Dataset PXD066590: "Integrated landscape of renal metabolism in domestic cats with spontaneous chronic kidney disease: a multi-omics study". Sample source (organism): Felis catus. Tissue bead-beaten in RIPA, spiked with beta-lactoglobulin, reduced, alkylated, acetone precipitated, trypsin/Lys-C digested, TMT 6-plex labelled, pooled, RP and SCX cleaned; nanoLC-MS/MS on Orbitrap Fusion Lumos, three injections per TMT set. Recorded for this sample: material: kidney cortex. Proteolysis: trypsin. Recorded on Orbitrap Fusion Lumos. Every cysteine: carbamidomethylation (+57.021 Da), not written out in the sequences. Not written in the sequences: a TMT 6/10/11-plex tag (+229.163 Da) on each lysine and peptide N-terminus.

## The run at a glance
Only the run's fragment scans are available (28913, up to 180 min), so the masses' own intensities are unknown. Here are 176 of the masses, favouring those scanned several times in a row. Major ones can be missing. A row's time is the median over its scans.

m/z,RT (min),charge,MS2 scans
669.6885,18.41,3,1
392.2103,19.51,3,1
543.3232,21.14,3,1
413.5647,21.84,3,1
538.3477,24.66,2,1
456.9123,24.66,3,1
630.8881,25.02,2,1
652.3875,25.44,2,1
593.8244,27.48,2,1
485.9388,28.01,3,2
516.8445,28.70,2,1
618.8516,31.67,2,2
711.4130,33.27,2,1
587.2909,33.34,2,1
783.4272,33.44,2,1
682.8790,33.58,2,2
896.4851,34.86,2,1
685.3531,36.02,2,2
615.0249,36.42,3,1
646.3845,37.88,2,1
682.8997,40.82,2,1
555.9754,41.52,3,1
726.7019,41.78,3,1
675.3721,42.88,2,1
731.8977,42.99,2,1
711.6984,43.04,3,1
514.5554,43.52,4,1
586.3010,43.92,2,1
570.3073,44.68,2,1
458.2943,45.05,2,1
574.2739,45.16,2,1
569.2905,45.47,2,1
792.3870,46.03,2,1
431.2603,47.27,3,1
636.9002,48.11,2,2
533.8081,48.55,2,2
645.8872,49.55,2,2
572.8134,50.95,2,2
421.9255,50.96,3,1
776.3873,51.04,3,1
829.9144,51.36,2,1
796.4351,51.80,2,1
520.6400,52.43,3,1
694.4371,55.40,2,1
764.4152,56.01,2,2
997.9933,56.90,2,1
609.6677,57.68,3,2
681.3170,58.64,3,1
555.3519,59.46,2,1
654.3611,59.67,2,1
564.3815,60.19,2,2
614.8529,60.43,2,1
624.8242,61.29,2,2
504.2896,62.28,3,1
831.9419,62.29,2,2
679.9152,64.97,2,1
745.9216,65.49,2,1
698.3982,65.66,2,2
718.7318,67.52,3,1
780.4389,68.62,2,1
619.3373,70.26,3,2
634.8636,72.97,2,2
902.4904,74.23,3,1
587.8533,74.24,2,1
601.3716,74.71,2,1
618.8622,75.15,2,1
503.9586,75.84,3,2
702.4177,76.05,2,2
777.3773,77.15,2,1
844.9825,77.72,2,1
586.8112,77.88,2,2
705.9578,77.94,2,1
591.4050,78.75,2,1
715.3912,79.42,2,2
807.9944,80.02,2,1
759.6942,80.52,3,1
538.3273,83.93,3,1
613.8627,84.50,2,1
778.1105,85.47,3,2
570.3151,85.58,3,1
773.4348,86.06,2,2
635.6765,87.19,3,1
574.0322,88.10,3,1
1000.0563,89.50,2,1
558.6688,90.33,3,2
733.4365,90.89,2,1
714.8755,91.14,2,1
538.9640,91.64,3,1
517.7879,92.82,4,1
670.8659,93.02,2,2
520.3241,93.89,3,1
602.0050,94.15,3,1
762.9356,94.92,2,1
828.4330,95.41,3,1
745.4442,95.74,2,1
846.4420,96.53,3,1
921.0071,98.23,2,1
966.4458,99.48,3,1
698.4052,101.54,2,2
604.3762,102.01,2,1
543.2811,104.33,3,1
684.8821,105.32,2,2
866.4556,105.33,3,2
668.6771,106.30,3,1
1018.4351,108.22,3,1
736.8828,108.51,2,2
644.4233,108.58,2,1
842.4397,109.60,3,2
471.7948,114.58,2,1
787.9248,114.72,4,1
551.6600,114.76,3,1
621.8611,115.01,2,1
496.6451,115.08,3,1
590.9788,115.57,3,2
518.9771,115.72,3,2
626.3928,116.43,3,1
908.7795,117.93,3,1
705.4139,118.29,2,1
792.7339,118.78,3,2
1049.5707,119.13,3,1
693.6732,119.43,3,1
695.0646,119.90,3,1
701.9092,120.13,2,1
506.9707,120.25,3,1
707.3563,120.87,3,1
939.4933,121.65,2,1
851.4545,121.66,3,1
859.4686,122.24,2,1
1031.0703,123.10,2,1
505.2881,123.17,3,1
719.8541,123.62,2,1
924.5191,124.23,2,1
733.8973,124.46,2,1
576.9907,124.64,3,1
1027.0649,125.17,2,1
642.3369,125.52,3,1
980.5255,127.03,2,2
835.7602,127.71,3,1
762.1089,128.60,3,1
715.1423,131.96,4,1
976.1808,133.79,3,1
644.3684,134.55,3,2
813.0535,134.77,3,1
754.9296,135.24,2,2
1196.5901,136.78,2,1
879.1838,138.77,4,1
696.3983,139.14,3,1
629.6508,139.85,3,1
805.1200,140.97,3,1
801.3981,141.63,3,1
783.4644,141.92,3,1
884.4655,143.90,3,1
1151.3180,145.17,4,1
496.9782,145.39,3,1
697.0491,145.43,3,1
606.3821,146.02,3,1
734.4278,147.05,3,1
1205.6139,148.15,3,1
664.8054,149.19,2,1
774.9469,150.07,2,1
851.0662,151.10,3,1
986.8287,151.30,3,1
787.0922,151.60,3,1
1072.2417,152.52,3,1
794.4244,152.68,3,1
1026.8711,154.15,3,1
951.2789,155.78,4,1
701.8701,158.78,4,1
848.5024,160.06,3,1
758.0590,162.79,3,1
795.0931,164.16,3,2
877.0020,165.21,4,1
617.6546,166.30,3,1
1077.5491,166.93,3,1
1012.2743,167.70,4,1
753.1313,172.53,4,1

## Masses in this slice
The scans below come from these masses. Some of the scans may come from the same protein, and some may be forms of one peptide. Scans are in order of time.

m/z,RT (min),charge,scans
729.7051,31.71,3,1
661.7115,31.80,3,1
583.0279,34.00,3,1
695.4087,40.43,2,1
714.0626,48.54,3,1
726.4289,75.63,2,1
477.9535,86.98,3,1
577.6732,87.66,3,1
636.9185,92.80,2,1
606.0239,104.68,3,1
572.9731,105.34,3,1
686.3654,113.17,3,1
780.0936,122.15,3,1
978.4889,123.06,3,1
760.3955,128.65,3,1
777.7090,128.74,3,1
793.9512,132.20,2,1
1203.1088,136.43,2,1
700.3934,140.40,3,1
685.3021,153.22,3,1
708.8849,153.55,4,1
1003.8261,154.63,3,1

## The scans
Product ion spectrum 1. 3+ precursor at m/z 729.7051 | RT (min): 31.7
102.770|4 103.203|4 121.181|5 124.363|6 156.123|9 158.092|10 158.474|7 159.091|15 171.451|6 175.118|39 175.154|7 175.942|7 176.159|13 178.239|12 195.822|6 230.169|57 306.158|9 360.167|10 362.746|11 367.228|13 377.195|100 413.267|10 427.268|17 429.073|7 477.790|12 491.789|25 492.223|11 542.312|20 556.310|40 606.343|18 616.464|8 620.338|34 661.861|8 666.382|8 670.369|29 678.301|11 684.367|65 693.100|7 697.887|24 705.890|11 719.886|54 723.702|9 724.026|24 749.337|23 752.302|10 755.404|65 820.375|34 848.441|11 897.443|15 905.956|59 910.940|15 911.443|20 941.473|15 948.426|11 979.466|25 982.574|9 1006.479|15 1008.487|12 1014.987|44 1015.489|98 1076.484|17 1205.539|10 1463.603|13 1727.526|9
First choice: none found

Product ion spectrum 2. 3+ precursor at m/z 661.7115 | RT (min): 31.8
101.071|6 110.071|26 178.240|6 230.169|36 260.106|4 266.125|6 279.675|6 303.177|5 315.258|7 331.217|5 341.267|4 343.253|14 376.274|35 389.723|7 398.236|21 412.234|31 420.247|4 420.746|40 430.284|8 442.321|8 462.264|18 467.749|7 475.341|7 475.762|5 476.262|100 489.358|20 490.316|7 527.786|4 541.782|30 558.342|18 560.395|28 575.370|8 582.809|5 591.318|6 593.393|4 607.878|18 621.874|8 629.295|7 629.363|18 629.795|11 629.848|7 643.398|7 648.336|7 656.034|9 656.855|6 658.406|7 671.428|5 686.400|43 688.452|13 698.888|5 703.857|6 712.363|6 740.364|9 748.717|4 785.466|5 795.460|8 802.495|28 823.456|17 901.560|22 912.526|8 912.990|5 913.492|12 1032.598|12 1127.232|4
First choice: TVQQHQMVNQALK
Estimated probability: 99%
Lower-ranked matches: none in contention
Source protein: BolA family member 3 (BOLA3, A0ABI7XCV1)
Identified fragments: 376.274: y1 | 489.358: y2 | 560.395: y3 | 688.452: y4 | 802.495: y5 | 901.560: y6 | 1032.598: y7 | 331.217: b1 | 430.284: b2 | 558.342: b3 | 686.400: b4 | 823.456: b5 | 412.234: b5++ | 476.262: b6++ | 541.782: b7++ | 591.318: b8++ | 648.336: b9++ | 712.363: b10++ | 671.428: y4-NH3 | 785.466: y5-NH3 | 467.749: b6-NH3++ | 582.809: b8-NH3++ | 703.857: b10-NH3++ | 658.406: a4 | 795.460: a5 | 656.034: parent-NH3+++ | 260.106: internal QM | 266.125: internal QH | 101.071: imm(Q) | 110.071: imm(H) | 230.169: intact tag

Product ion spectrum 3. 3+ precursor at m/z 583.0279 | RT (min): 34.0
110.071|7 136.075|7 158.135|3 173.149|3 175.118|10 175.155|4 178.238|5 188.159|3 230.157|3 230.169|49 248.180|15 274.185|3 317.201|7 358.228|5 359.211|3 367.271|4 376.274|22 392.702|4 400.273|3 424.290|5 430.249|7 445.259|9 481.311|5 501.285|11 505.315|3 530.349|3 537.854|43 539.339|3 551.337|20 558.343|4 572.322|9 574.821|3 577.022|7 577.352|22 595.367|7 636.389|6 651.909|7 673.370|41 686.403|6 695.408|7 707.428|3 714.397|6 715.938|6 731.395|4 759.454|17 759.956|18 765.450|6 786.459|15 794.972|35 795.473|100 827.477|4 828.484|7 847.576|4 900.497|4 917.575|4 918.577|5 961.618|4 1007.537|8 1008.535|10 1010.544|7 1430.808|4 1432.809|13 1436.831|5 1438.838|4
First choice: SQLDINNKK
Estimated probability: 99%
Lower-ranked matches: none in contention
Source protein: Dynamin-1-like protein (A0ABI7Y544)
Identified fragments: 376.274: y1 | 367.271: y2++ | 847.576: y3 | 424.290: y3++ | 961.618: y4 | 481.311: y4++ | 537.854: y5++ | 595.367: y6++ | 651.909: y7++ | 715.938: y8++ | 317.201: b1 | 445.259: b2 | 558.343: b3 | 673.370: b4 | 786.459: b5 | 900.497: b6 | 686.403: b8++ | 707.428: y8-NH3++ | 530.349: a3 | 577.022: parent-H2O+++ | 577.352: parent-NH3+++ | 230.169: intact tag

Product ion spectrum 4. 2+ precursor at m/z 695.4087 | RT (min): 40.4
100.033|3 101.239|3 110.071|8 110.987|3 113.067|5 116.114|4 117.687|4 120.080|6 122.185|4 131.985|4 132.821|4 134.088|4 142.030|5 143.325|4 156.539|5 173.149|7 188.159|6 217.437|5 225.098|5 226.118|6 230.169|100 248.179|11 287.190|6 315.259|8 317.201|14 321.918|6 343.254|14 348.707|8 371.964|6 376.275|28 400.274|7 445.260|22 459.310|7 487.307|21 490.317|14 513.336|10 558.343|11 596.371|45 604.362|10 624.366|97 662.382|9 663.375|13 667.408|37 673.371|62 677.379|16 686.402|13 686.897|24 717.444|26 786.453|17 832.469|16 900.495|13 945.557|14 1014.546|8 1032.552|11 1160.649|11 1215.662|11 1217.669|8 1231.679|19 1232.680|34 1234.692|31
Compared with scan 3, the neutral mass is about 357.26 Da lighter. Recurring here: that scan's b1, b2, b3, b4, b5, b6 and y1. Moved by the same mass: that scan's y3 to 490.317 (y2 here), y4 to 604.362 (y3 here).
First choice: SQLDINNK
Estimated probability: 99%
Lower-ranked matches: none in contention
Source protein: Dynamin-1-like protein (A0ABI7Y544)
Identified fragments: 376.275: y1 | 490.317: y2 | 604.362: y3 | 717.444: y4 | 832.469: y5 | 945.557: y6 | 317.201: b1 | 445.260: b2 | 558.343: b3 | 673.371: b4 | 786.453: b5 | 900.495: b6 | 1014.546: b7 | 686.402: parent-H2O++ | 686.897: parent-NH3++ | 230.169: intact tag

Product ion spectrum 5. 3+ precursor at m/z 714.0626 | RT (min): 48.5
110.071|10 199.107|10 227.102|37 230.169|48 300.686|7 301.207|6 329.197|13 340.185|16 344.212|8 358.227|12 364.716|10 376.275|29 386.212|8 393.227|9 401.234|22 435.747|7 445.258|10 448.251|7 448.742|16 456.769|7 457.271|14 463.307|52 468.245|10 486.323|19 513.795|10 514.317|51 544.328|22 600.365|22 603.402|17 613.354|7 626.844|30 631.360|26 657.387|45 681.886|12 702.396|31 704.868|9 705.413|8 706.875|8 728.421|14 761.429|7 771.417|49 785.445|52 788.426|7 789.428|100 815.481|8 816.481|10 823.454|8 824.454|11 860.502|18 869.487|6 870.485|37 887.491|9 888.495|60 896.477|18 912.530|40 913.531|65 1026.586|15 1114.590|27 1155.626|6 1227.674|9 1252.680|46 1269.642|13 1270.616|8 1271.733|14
First choice: AGSVSASVPELQGAGHSK
Estimated probability: 99%
Lower-ranked matches: none in contention
Source protein: PDZ domain-containing protein (AHNAK, A0ABI8ARC1)
Identified fragments: 376.275: y1 | 463.307: y2 | 600.365: y3 | 300.686: y3++ | 657.387: y4 | 329.197: y4++ | 728.421: y5 | 364.716: y5++ | 785.445: y6 | 393.227: y6++ | 1026.586: y8 | 513.795: y8++ | 1155.626: y9 | 1252.680: y10 | 626.844: y10++ | 301.207: b1 | 358.227: b2 | 445.258: b3 | 544.328: b4 | 631.360: b5 | 702.396: b6 | 789.428: b7 | 888.495: b8 | 1114.590: b10 | 1227.674: b11 | 896.477: y7-NH3 | 448.251: y7-H2O++ | 448.742: y7-NH3++ | 613.354: b5-H2O | 771.417: b7-H2O | 870.485: b8-H2O | 761.429: a7 | 860.502: a8 | 199.107: internal PE-CO | 227.102: internal PE | 340.185: internal PEL | 468.245: internal PELQ | 110.071: imm(H) | 230.169: intact tag

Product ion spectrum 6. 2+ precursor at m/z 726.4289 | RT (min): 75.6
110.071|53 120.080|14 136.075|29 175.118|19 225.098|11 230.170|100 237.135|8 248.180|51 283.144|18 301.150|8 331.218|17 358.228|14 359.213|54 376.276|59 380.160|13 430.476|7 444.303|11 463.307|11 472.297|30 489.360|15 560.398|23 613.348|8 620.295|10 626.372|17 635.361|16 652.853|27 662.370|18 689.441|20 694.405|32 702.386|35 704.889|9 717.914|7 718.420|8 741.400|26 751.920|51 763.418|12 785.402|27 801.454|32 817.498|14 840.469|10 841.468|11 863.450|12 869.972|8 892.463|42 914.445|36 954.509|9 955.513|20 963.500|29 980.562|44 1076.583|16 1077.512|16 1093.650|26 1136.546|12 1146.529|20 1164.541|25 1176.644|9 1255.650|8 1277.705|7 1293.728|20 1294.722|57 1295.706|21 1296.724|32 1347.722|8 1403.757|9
First choice: EIYQEALK
Estimated probability: 99%
Lower-ranked matches: none in contention
Source protein: Tetratricopeptide repeat domain 19 (TTC19, A0ABI7ZL88)
Identified fragments: 376.276: y1 | 489.360: y2 | 560.398: y3 | 689.441: y4 | 817.498: y5 | 980.562: y6 | 1093.650: y7 | 359.213: b1 | 472.297: b2 | 635.361: b3 | 763.418: b4 | 892.463: b5 | 963.500: b6 | 1076.583: b7 | 331.218: a1 | 444.303: a2 | 717.914: parent-NH3++ | 136.075: imm(Y) | 230.170: intact tag | 718.420: parent-NH3++ isotope

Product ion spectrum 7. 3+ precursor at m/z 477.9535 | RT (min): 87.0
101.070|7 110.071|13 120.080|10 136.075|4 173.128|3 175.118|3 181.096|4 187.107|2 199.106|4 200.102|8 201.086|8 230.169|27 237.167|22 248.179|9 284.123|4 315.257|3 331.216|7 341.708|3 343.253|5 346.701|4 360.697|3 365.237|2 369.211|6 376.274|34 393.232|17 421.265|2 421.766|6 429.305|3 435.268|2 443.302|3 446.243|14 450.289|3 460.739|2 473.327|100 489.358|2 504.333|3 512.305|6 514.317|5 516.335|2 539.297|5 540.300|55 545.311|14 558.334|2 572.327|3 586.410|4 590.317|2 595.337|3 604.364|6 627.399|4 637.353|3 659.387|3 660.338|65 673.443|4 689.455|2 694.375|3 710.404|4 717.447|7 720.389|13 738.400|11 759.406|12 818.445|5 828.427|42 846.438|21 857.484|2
First choice: TDVDVSLPK
Estimated probability: 99%
Lower-ranked matches: none in contention
Source protein: PDZ domain-containing protein (AHNAK, A0ABI8ARC1)
Identified fragments: 376.274: y1 | 473.327: y2 | 237.167: y2++ | 586.410: y3 | 673.443: y4 | 331.216: b1 | 446.243: b2 | 545.311: b3 | 660.338: b4 | 759.406: b5 | 846.438: b6 | 435.268: y6-H2O++ | 828.427: b6-H2O | 818.445: a6 | 187.107: internal VS | 230.169: intact tag

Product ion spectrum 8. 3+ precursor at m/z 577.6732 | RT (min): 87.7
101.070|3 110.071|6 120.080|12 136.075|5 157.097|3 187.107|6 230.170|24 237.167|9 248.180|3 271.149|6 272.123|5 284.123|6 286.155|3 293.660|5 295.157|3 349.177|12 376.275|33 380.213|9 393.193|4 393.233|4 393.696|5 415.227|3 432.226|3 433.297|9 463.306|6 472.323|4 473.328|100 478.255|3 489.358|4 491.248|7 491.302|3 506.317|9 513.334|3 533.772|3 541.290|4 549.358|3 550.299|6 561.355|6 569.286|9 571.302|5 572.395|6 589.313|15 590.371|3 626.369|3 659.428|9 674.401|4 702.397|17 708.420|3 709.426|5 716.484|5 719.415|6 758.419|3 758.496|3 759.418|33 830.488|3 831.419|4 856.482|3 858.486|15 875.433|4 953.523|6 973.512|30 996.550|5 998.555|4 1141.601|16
First choice: SQGSIGVDVSVPK
Estimated probability: 99%
Lower-ranked matches: none in contention
Source protein: PDZ domain-containing protein (AHNAK, A0ABI8ARC1)
Identified fragments: 376.275: y1 | 473.328: y2 | 237.167: y2++ | 572.395: y3 | 659.428: y4 | 758.496: y5 | 589.313: b4 | 702.397: b5 | 759.418: b6 | 858.486: b7 | 973.512: b8 | 571.302: b4-H2O | 1141.601: b10-H2O | 674.401: a5 | 830.488: a7 | 157.097: internal GV | 187.107: internal VS | 272.123: internal GVD | 101.070: imm(Q) | 230.170: intact tag

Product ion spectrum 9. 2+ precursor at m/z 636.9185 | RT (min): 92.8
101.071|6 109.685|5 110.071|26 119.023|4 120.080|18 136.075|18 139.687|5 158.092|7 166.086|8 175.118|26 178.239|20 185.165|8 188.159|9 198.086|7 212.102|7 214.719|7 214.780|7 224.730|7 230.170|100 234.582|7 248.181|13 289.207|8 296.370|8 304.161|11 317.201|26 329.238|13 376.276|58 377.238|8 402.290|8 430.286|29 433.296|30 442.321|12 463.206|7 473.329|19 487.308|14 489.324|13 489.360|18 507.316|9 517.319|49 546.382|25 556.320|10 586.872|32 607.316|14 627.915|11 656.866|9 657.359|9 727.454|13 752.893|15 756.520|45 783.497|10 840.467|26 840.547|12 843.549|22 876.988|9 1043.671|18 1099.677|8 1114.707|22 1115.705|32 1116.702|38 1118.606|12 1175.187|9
First choice: SLSPIIGK
Estimated probability: 99%
Lower-ranked matches: none in contention
Source protein: FERM domain-containing protein (EPB41L1, A0ABI7ZQX0)
Identified fragments: 376.276: y1 | 433.296: y2 | 546.382: y3 | 756.520: y5 | 843.549: y6 | 317.201: b1 | 430.286: b2 | 517.319: b3 | 727.454: b5 | 289.207: a1 | 402.290: a2 | 489.324: a3 | 627.915: parent-H2O++ | 230.170: intact tag

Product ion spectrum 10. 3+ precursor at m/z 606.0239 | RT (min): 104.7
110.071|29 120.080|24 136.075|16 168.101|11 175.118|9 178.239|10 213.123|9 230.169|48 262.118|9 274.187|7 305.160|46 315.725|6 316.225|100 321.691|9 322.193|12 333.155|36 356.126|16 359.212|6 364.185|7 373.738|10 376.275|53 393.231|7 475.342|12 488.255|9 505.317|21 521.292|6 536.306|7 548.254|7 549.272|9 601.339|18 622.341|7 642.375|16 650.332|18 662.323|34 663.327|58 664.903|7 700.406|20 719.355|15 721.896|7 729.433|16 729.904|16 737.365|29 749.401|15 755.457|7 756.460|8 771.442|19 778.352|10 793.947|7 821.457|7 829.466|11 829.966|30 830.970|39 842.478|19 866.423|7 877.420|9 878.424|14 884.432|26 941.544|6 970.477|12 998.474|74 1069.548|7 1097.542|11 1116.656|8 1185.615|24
First choice: EELVAAVEDVRK
Estimated probability: 99%
Lower-ranked matches: none in contention
Source protein: Catenin alpha 1 (CTNNA1, A0ABI7ZCV9)
Identified fragments: 376.275: y1 | 316.225: y3++ | 373.738: y4++ | 1116.656: y8 | 664.903: y10++ | 729.433: y11++ | 359.212: b1 | 488.255: b2 | 601.339: b3 | 700.406: b4 | 771.442: b5 | 842.478: b6 | 941.544: b7 | 1185.615: b9 | 230.169: intact tag

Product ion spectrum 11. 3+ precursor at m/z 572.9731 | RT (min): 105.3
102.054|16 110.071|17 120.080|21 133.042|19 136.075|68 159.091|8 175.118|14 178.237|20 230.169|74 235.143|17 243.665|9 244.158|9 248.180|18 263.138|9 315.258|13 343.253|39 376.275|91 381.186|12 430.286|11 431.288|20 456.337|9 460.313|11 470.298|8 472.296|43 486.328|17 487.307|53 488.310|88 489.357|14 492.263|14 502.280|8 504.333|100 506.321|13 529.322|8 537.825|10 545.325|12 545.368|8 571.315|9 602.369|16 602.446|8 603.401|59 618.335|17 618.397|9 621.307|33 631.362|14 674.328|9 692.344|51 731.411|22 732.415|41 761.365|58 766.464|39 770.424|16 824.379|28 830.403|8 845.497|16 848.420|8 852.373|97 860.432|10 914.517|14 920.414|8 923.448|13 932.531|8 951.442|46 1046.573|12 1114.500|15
First choice: FDEACVYVQK
Estimated probability: 99%
Lower-ranked matches: none in contention
Source protein: Tetratricopeptide repeat domain 19 (TTC19, A0ABI7ZL88)
Identified fragments: 376.275: y1 | 504.333: y2 | 603.401: y3 | 766.464: y4 | 492.263: b2 | 621.307: b3 | 692.344: b4 | 852.373: b5 | 951.442: b6 | 1114.500: b7 | 487.307: y2-NH3 | 244.158: y2-NH3++ | 674.328: b4-H2O | 824.379: a5 | 923.448: a6 | 235.143: internal VY-CO | 263.138: internal VY | 102.054: imm(E) | 120.080: imm(F) | 133.042: imm(C(cam)) | 136.075: imm(Y) | 230.169: intact tag

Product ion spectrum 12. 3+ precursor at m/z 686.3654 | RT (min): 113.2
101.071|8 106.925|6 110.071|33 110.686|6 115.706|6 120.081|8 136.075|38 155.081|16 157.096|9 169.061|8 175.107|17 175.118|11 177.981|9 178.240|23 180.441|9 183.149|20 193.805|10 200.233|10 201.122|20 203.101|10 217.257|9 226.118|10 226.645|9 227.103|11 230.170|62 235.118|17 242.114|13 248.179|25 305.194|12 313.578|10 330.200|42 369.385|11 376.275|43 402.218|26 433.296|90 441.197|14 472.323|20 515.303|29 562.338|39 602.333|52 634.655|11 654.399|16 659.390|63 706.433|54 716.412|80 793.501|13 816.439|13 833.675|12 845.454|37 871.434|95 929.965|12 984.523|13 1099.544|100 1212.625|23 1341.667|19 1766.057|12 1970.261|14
First choice: GDISGPDIDIEGPEGK
Estimated probability: 99%
Lower-ranked matches: none in contention
Source protein: PDZ domain-containing protein (AHNAK, A0ABI8ARC1)
Identified fragments: 376.275: y1 | 433.296: y2 | 562.338: y3 | 659.390: y4 | 330.200: y4++ | 716.412: y5 | 845.454: y6 | 402.218: b2 | 515.303: b3 | 602.333: b4 | 871.434: b7 | 984.523: b8 | 1099.544: b9 | 1212.625: b10 | 1341.667: b11 | 155.081: internal GP | 201.122: internal IS | 227.103: internal PE | 242.114: internal SGP | 441.197: internal PDID | 230.170: intact tag

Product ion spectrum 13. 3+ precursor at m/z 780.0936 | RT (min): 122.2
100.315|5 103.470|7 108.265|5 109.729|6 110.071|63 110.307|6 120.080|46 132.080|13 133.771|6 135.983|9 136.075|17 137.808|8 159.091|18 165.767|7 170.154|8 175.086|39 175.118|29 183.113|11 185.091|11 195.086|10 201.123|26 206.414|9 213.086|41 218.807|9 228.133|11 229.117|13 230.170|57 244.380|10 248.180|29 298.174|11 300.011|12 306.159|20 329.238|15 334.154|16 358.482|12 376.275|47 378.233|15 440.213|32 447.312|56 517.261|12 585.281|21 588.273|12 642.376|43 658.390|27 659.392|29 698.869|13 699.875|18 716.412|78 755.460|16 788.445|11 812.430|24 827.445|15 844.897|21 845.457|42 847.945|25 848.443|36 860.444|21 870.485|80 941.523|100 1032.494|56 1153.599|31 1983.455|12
First choice: VQANLDAPDINIEGPDAK
Estimated probability: 99%
Lower-ranked matches: none in contention
Source protein: PDZ domain-containing protein (AHNAK, A0ABI8ARC1)
Identified fragments: 376.275: y1 | 447.312: y2 | 659.392: y4 | 716.412: y5 | 845.457: y6 | 329.238: b1 | 642.376: b4 | 755.460: b5 | 870.485: b6 | 941.523: b7 | 1153.599: b9 | 827.445: y6-H2O | 440.213: internal PDIN | 230.170: intact tag

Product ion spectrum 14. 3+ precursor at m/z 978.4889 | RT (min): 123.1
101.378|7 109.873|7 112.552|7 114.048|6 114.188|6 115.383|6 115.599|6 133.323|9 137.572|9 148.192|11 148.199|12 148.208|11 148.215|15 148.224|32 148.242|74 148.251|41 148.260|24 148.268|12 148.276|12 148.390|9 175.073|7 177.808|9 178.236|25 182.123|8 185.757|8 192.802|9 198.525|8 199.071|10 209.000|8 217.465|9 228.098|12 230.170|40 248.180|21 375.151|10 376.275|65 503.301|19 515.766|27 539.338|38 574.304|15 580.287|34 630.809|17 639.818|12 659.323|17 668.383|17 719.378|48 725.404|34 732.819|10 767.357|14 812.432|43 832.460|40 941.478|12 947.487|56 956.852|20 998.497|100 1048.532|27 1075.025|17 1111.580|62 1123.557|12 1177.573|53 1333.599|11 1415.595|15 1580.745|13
First choice: SSVSEIDTETGSEASILGESGEYK
Estimated probability: 99%
Lower-ranked matches: none in contention
Source protein: peptidyl-tRNA hydrolase (PTRH2, A0ABI7Z4W9)
Identified fragments: 376.275: y1 | 539.338: y2 | 668.383: y3 | 725.404: y4 | 812.432: y5 | 941.478: y6 | 998.497: y7 | 1111.580: y8 | 503.301: b3 | 719.378: b5 | 832.460: b6 | 947.487: b7 | 1048.532: b8 | 1177.573: b9 | 375.151: internal ETGS | 230.170: intact tag

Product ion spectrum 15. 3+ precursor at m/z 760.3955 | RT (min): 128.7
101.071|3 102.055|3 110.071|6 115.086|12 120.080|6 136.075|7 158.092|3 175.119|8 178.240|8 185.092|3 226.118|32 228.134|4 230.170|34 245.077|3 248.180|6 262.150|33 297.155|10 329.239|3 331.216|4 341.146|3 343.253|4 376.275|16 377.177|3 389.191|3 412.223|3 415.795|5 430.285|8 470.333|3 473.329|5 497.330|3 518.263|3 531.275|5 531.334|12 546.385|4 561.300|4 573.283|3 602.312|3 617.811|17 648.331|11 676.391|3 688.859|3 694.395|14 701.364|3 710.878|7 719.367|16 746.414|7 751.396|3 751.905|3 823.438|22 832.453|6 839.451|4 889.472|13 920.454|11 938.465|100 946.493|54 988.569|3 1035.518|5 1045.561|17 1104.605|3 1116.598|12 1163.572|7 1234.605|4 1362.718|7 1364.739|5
First choice: TVTYEDPQAVGGLASALDSR
Estimated probability: 99%
Lower-ranked matches: none in contention
Source protein: Target of myb1 like 2 membrane trafficking protein (TOM1L2, A0ABI8AER0)
Identified fragments: 175.119: y1 | 262.150: y2 | 377.177: y3 | 561.300: y5 | 648.331: y6 | 719.367: y7 | 832.453: y8 | 889.472: y9 | 946.493: y10 | 1045.561: y11 | 1116.598: y12 | 331.216: b1 | 430.285: b2 | 531.334: b3 | 694.395: b4 | 823.438: b5 | 938.465: b6 | 1035.518: b7 | 1163.572: b8 | 1234.605: b9 | 158.092: y1-NH3 | 676.391: b4-H2O | 920.454: b6-H2O | 226.118: internal PQ | 228.134: internal AVG | 245.077: internal ED | 297.155: internal PQA | 341.146: internal DPQ | 101.071: imm(Q) | 102.055: imm(E) | 136.075: imm(Y) | 230.170: intact tag

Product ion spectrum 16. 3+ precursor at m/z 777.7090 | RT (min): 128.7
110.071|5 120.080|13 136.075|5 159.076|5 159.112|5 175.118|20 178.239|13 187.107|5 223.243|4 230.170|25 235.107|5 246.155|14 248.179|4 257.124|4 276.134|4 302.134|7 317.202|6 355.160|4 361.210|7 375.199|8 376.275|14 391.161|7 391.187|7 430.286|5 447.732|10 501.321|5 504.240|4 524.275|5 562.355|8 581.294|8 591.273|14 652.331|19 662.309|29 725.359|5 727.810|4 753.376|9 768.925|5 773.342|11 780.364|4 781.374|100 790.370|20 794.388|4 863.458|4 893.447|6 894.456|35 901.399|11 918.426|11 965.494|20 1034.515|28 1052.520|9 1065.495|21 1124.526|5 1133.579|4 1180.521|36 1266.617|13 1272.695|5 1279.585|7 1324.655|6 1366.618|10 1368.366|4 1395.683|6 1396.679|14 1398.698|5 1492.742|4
First choice: MYGAELASVDFQQASEEAR
Estimated probability: 99%
Lower-ranked matches: none in contention
Source protein: Serpin domain-containing protein (SERPINB1, A0ABI7ZJH1)
Identified fragments: 175.118: y1 | 246.155: y2 | 375.199: y3 | 504.240: y4 | 591.273: y5 | 662.309: y6 | 790.370: y7 | 918.426: y8 | 1065.495: y9 | 1180.521: y10 | 1279.585: y11 | 1366.618: y12 | 361.210: b1 | 524.275: b2 | 581.294: b3 | 652.331: b4 | 781.374: b5 | 894.456: b6 | 965.494: b7 | 1052.520: b8 | 1266.617: b10 | 773.342: y7-NH3 | 901.399: y8-NH3 | 1034.515: b8-H2O | 1133.579: b9-H2O | 1395.683: b11-H2O | 753.376: a5 | 159.076: internal AS | 159.112: internal SV-CO | 187.107: internal SV | 257.124: internal QQ | 276.134: internal FQ | 302.134: internal SVD | 391.161: internal DFQ | 120.080: imm(F) | 136.075: imm(Y) | 230.170: intact tag

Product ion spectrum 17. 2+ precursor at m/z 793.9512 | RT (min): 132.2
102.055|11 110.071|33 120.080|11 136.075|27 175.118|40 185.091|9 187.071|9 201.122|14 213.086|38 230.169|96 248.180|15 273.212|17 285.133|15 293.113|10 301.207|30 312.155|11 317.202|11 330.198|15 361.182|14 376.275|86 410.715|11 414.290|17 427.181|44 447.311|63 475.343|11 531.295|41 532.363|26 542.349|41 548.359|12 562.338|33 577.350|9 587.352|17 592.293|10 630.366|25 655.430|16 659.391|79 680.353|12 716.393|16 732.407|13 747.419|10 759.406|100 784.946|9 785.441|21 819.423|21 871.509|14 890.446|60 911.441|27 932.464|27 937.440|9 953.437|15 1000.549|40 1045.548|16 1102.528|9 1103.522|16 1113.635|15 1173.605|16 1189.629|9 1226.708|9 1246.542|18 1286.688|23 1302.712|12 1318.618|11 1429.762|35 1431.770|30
First choice: ALQISEEILGER
Estimated probability: 99%
Lower-ranked matches: none in contention
Source protein: Tetratricopeptide repeat domain 19 (TTC19, A0ABI7ZL88)
Identified fragments: 175.118: y1 | 361.182: y3 | 587.352: y5 | 716.393: y6 | 932.464: y8 | 1045.548: y9 | 1173.605: y10 | 1286.688: y11 | 301.207: b1 | 414.290: b2 | 542.349: b3 | 655.430: b4 | 871.509: b6 | 1000.549: b7 | 1113.635: b8 | 1226.708: b9 | 273.212: a1 | 784.946: parent-H2O++ | 785.441: parent-NH3++ | 102.055: imm(E) | 230.169: intact tag

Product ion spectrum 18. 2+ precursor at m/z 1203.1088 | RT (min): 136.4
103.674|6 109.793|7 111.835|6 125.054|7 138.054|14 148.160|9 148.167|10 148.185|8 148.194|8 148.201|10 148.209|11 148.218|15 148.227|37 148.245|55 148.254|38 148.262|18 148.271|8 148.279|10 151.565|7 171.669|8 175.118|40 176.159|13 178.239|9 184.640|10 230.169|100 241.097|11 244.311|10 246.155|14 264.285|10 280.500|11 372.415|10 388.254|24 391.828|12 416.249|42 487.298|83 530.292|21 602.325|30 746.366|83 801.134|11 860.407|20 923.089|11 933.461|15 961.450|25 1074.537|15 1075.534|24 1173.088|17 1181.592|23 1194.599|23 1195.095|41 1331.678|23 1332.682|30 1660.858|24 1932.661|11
First choice: WNTDNTLGTEITVEDQLAR
Estimated probability: 99%
Lower-ranked matches: none in contention
Source protein: Non-selective voltage-gated ion channel VDAC1 (VDAC2, A0ABI8A0Q6)
Identified fragments: 175.118: y1 | 246.155: y2 | 487.298: y4 | 602.325: y5 | 1331.678: y12 | 416.249: b1 | 530.292: b2 | 746.366: b4 | 860.407: b5 | 961.450: b6 | 1074.537: b7 | 388.254: a1 | 933.461: a6 | 1194.599: parent-NH3++ | 230.169: intact tag | 1195.095: parent-NH3++ isotope | 1332.682: y12 isotope

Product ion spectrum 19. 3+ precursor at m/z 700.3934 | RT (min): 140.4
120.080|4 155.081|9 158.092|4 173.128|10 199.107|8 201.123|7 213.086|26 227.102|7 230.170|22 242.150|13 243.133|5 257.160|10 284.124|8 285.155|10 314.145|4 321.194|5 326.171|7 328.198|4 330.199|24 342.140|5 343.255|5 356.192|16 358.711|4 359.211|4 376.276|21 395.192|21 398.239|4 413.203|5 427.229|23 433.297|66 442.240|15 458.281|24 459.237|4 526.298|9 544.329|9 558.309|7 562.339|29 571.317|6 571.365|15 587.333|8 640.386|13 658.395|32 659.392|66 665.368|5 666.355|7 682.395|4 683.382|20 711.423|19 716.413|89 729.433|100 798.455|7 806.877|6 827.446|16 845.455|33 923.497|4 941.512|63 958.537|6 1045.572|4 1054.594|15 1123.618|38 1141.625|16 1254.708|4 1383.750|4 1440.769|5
First choice: IDISAPDLSLEGPEGK
Estimated probability: 99%
Lower-ranked matches: none in contention
Source protein: PDZ domain-containing protein (AHNAK, A0ABI8ARC1)
Identified fragments: 376.276: y1 | 433.297: y2 | 562.339: y3 | 659.392: y4 | 330.199: y4++ | 716.413: y5 | 358.711: y5++ | 845.455: y6 | 958.537: y7 | 1045.572: y8 | 343.255: b1 | 458.281: b2 | 571.365: b3 | 658.395: b4 | 729.433: b5 | 941.512: b7 | 1054.594: b8 | 1141.625: b9 | 1254.708: b10 | 1383.750: b11 | 1440.769: b12 | 544.329: y3-H2O | 321.194: y4-H2O++ | 827.446: y6-H2O | 571.317: y9-NH3++ | 640.386: b4-H2O | 711.423: b5-H2O | 923.497: b7-H2O | 1123.618: b9-H2O | 155.081: internal GP | 173.128: internal IS-CO | 199.107: internal PE-CO | 201.123: internal IS | 213.086: internal PD | 227.102: internal PE | 243.133: internal LE | 284.124: internal APD | 326.171: internal PDL | 413.203: internal PDLS | 230.170: intact tag

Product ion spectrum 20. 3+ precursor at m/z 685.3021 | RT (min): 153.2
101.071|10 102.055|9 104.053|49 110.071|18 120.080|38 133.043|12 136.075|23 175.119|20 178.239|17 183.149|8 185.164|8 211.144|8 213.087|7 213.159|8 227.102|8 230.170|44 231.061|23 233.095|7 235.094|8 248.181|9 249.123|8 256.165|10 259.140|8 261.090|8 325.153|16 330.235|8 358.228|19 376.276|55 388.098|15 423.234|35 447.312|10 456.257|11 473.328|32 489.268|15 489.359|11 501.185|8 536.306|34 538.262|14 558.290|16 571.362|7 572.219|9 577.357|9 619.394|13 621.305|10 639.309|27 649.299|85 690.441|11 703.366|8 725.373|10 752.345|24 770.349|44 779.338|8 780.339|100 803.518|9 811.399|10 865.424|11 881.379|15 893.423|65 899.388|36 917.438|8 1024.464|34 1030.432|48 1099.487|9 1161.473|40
First choice: QMCMIMMEMTDFTR
Estimated probability: 99%
Lower-ranked matches: none in contention
Source protein: Catenin alpha 1 (CTNNA1, A0ABI7ZCV9)
Identified fragments: 175.119: y1 | 423.234: y3 | 538.262: y4 | 639.309: y5 | 770.349: y6 | 899.388: y7 | 1030.432: y8 | 1161.473: y9 | 358.228: b1 | 489.268: b2 | 649.299: b3 | 780.339: b4 | 893.423: b5 | 1024.464: b6 | 259.140: y2-NH3 | 752.345: y6-H2O | 881.379: y7-H2O | 330.235: a1 | 621.305: a3 | 865.424: a5 | 233.095: internal MT | 249.123: internal FT | 261.090: internal ME | 101.071: imm(Q) | 102.055: imm(E) | 104.053: imm(M) | 120.080: imm(F) | 133.043: imm(C(cam)) | 230.170: intact tag

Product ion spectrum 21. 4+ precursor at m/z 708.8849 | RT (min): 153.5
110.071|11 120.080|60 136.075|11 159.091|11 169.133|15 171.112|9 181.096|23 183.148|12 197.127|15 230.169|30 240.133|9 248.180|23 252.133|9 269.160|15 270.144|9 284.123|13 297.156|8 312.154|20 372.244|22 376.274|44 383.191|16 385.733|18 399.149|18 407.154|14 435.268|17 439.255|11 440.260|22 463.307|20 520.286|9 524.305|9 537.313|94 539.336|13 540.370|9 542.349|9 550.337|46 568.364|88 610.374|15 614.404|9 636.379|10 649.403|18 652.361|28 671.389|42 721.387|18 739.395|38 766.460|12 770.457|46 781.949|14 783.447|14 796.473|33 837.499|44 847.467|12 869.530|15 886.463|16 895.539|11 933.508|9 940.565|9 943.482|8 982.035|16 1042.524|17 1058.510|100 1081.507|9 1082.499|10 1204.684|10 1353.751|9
First choice: AIQEVVADGAGLPGEDWVFVSSK
Estimated probability: 99%
Lower-ranked matches: none in contention
Source protein: GDP-L-fucose synthase (GFUS, A0ABI7VUK0)
Identified fragments: 376.274: y1 | 463.307: y2 | 550.337: y3 | 649.403: y4 | 796.473: y5 | 895.539: y6 | 542.349: b3 | 671.389: b4 | 770.457: b5 | 869.530: b6 | 940.565: b7 | 1353.751: b12 | 284.123: internal PGE | 399.149: internal PGED | 120.080: imm(F) | 159.091: imm(W) | 230.169: intact tag

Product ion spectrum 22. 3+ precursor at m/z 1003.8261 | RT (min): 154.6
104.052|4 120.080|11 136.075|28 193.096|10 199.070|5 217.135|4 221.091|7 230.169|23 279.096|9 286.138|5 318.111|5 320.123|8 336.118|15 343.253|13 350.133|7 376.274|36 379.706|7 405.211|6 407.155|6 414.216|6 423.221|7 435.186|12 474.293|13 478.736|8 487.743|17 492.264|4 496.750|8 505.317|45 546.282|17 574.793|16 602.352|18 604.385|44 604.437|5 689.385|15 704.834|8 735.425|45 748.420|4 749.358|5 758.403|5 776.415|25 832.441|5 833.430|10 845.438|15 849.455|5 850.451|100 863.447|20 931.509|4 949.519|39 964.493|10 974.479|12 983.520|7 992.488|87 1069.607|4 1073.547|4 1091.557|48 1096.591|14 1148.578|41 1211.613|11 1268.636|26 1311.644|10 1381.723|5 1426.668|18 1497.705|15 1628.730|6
First choice: unidentified

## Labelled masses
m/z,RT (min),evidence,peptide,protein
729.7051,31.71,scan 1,unknown,-
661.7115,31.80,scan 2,TVQQHQMVNQALK,BOLA3
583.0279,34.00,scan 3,SQLDINNKK,Dynamin-1-like protein (A0ABI7Y544)
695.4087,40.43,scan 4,SQLDINNK,Dynamin-1-like protein (A0ABI7Y544)
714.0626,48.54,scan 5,AGSVSASVPELQGAGHSK,AHNAK
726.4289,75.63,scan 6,EIYQEALK,TTC19
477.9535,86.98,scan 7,TDVDVSLPK,AHNAK
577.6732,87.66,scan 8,SQGSIGVDVSVPK,AHNAK
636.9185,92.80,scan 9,SLSPIIGK,EPB41L1
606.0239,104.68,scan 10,EELVAAVEDVRK,CTNNA1
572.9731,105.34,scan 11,FDEACVYVQK,TTC19
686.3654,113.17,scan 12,GDISGPDIDIEGPEGK,AHNAK
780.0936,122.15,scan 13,VQANLDAPDINIEGPDAK,AHNAK
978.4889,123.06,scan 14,SSVSEIDTETGSEASILGESGEYK,PTRH2
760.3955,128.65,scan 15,TVTYEDPQAVGGLASALDSR,TOM1L2
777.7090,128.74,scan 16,MYGAELASVDFQQASEEAR,SERPINB1
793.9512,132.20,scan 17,ALQISEEILGER,TTC19
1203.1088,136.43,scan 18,WNTDNTLGTEITVEDQLAR,VDAC2
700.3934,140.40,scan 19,IDISAPDLSLEGPEGK,AHNAK
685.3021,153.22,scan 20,QMCMIMMEMTDFTR,CTNNA1
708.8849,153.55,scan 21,AIQEVVADGAGLPGEDWVFVSSK,GFUS
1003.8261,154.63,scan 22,unknown,-

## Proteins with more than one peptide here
- Scans 3 and 4: 2 peptides of Dynamin-1-like protein (A0ABI7Y544). These scans cover residues 300-308 of its 788 residues.
- Scans 5, 7, 8, 12, 13 and 19: 6 peptides of PDZ domain-containing protein (AHNAK, A0ABI8ARC1). These scans cover residues 228-245, 397-409, 1032-1047, 1593-1601, 2286-2301 and 5023-5040 of its 5751 residues.
- Scans 6, 11 and 17: 3 peptides of Tetratricopeptide repeat domain 19 (TTC19, A0ABI7ZL88). These scans cover residues 265-276, 297-306 and 341-348 of its 377 residues.
- Scans 10 and 20: 2 peptides of Catenin alpha 1 (CTNNA1, A0ABI7ZCV9). These scans cover residues 88-99 and 740-753 of its 928 residues.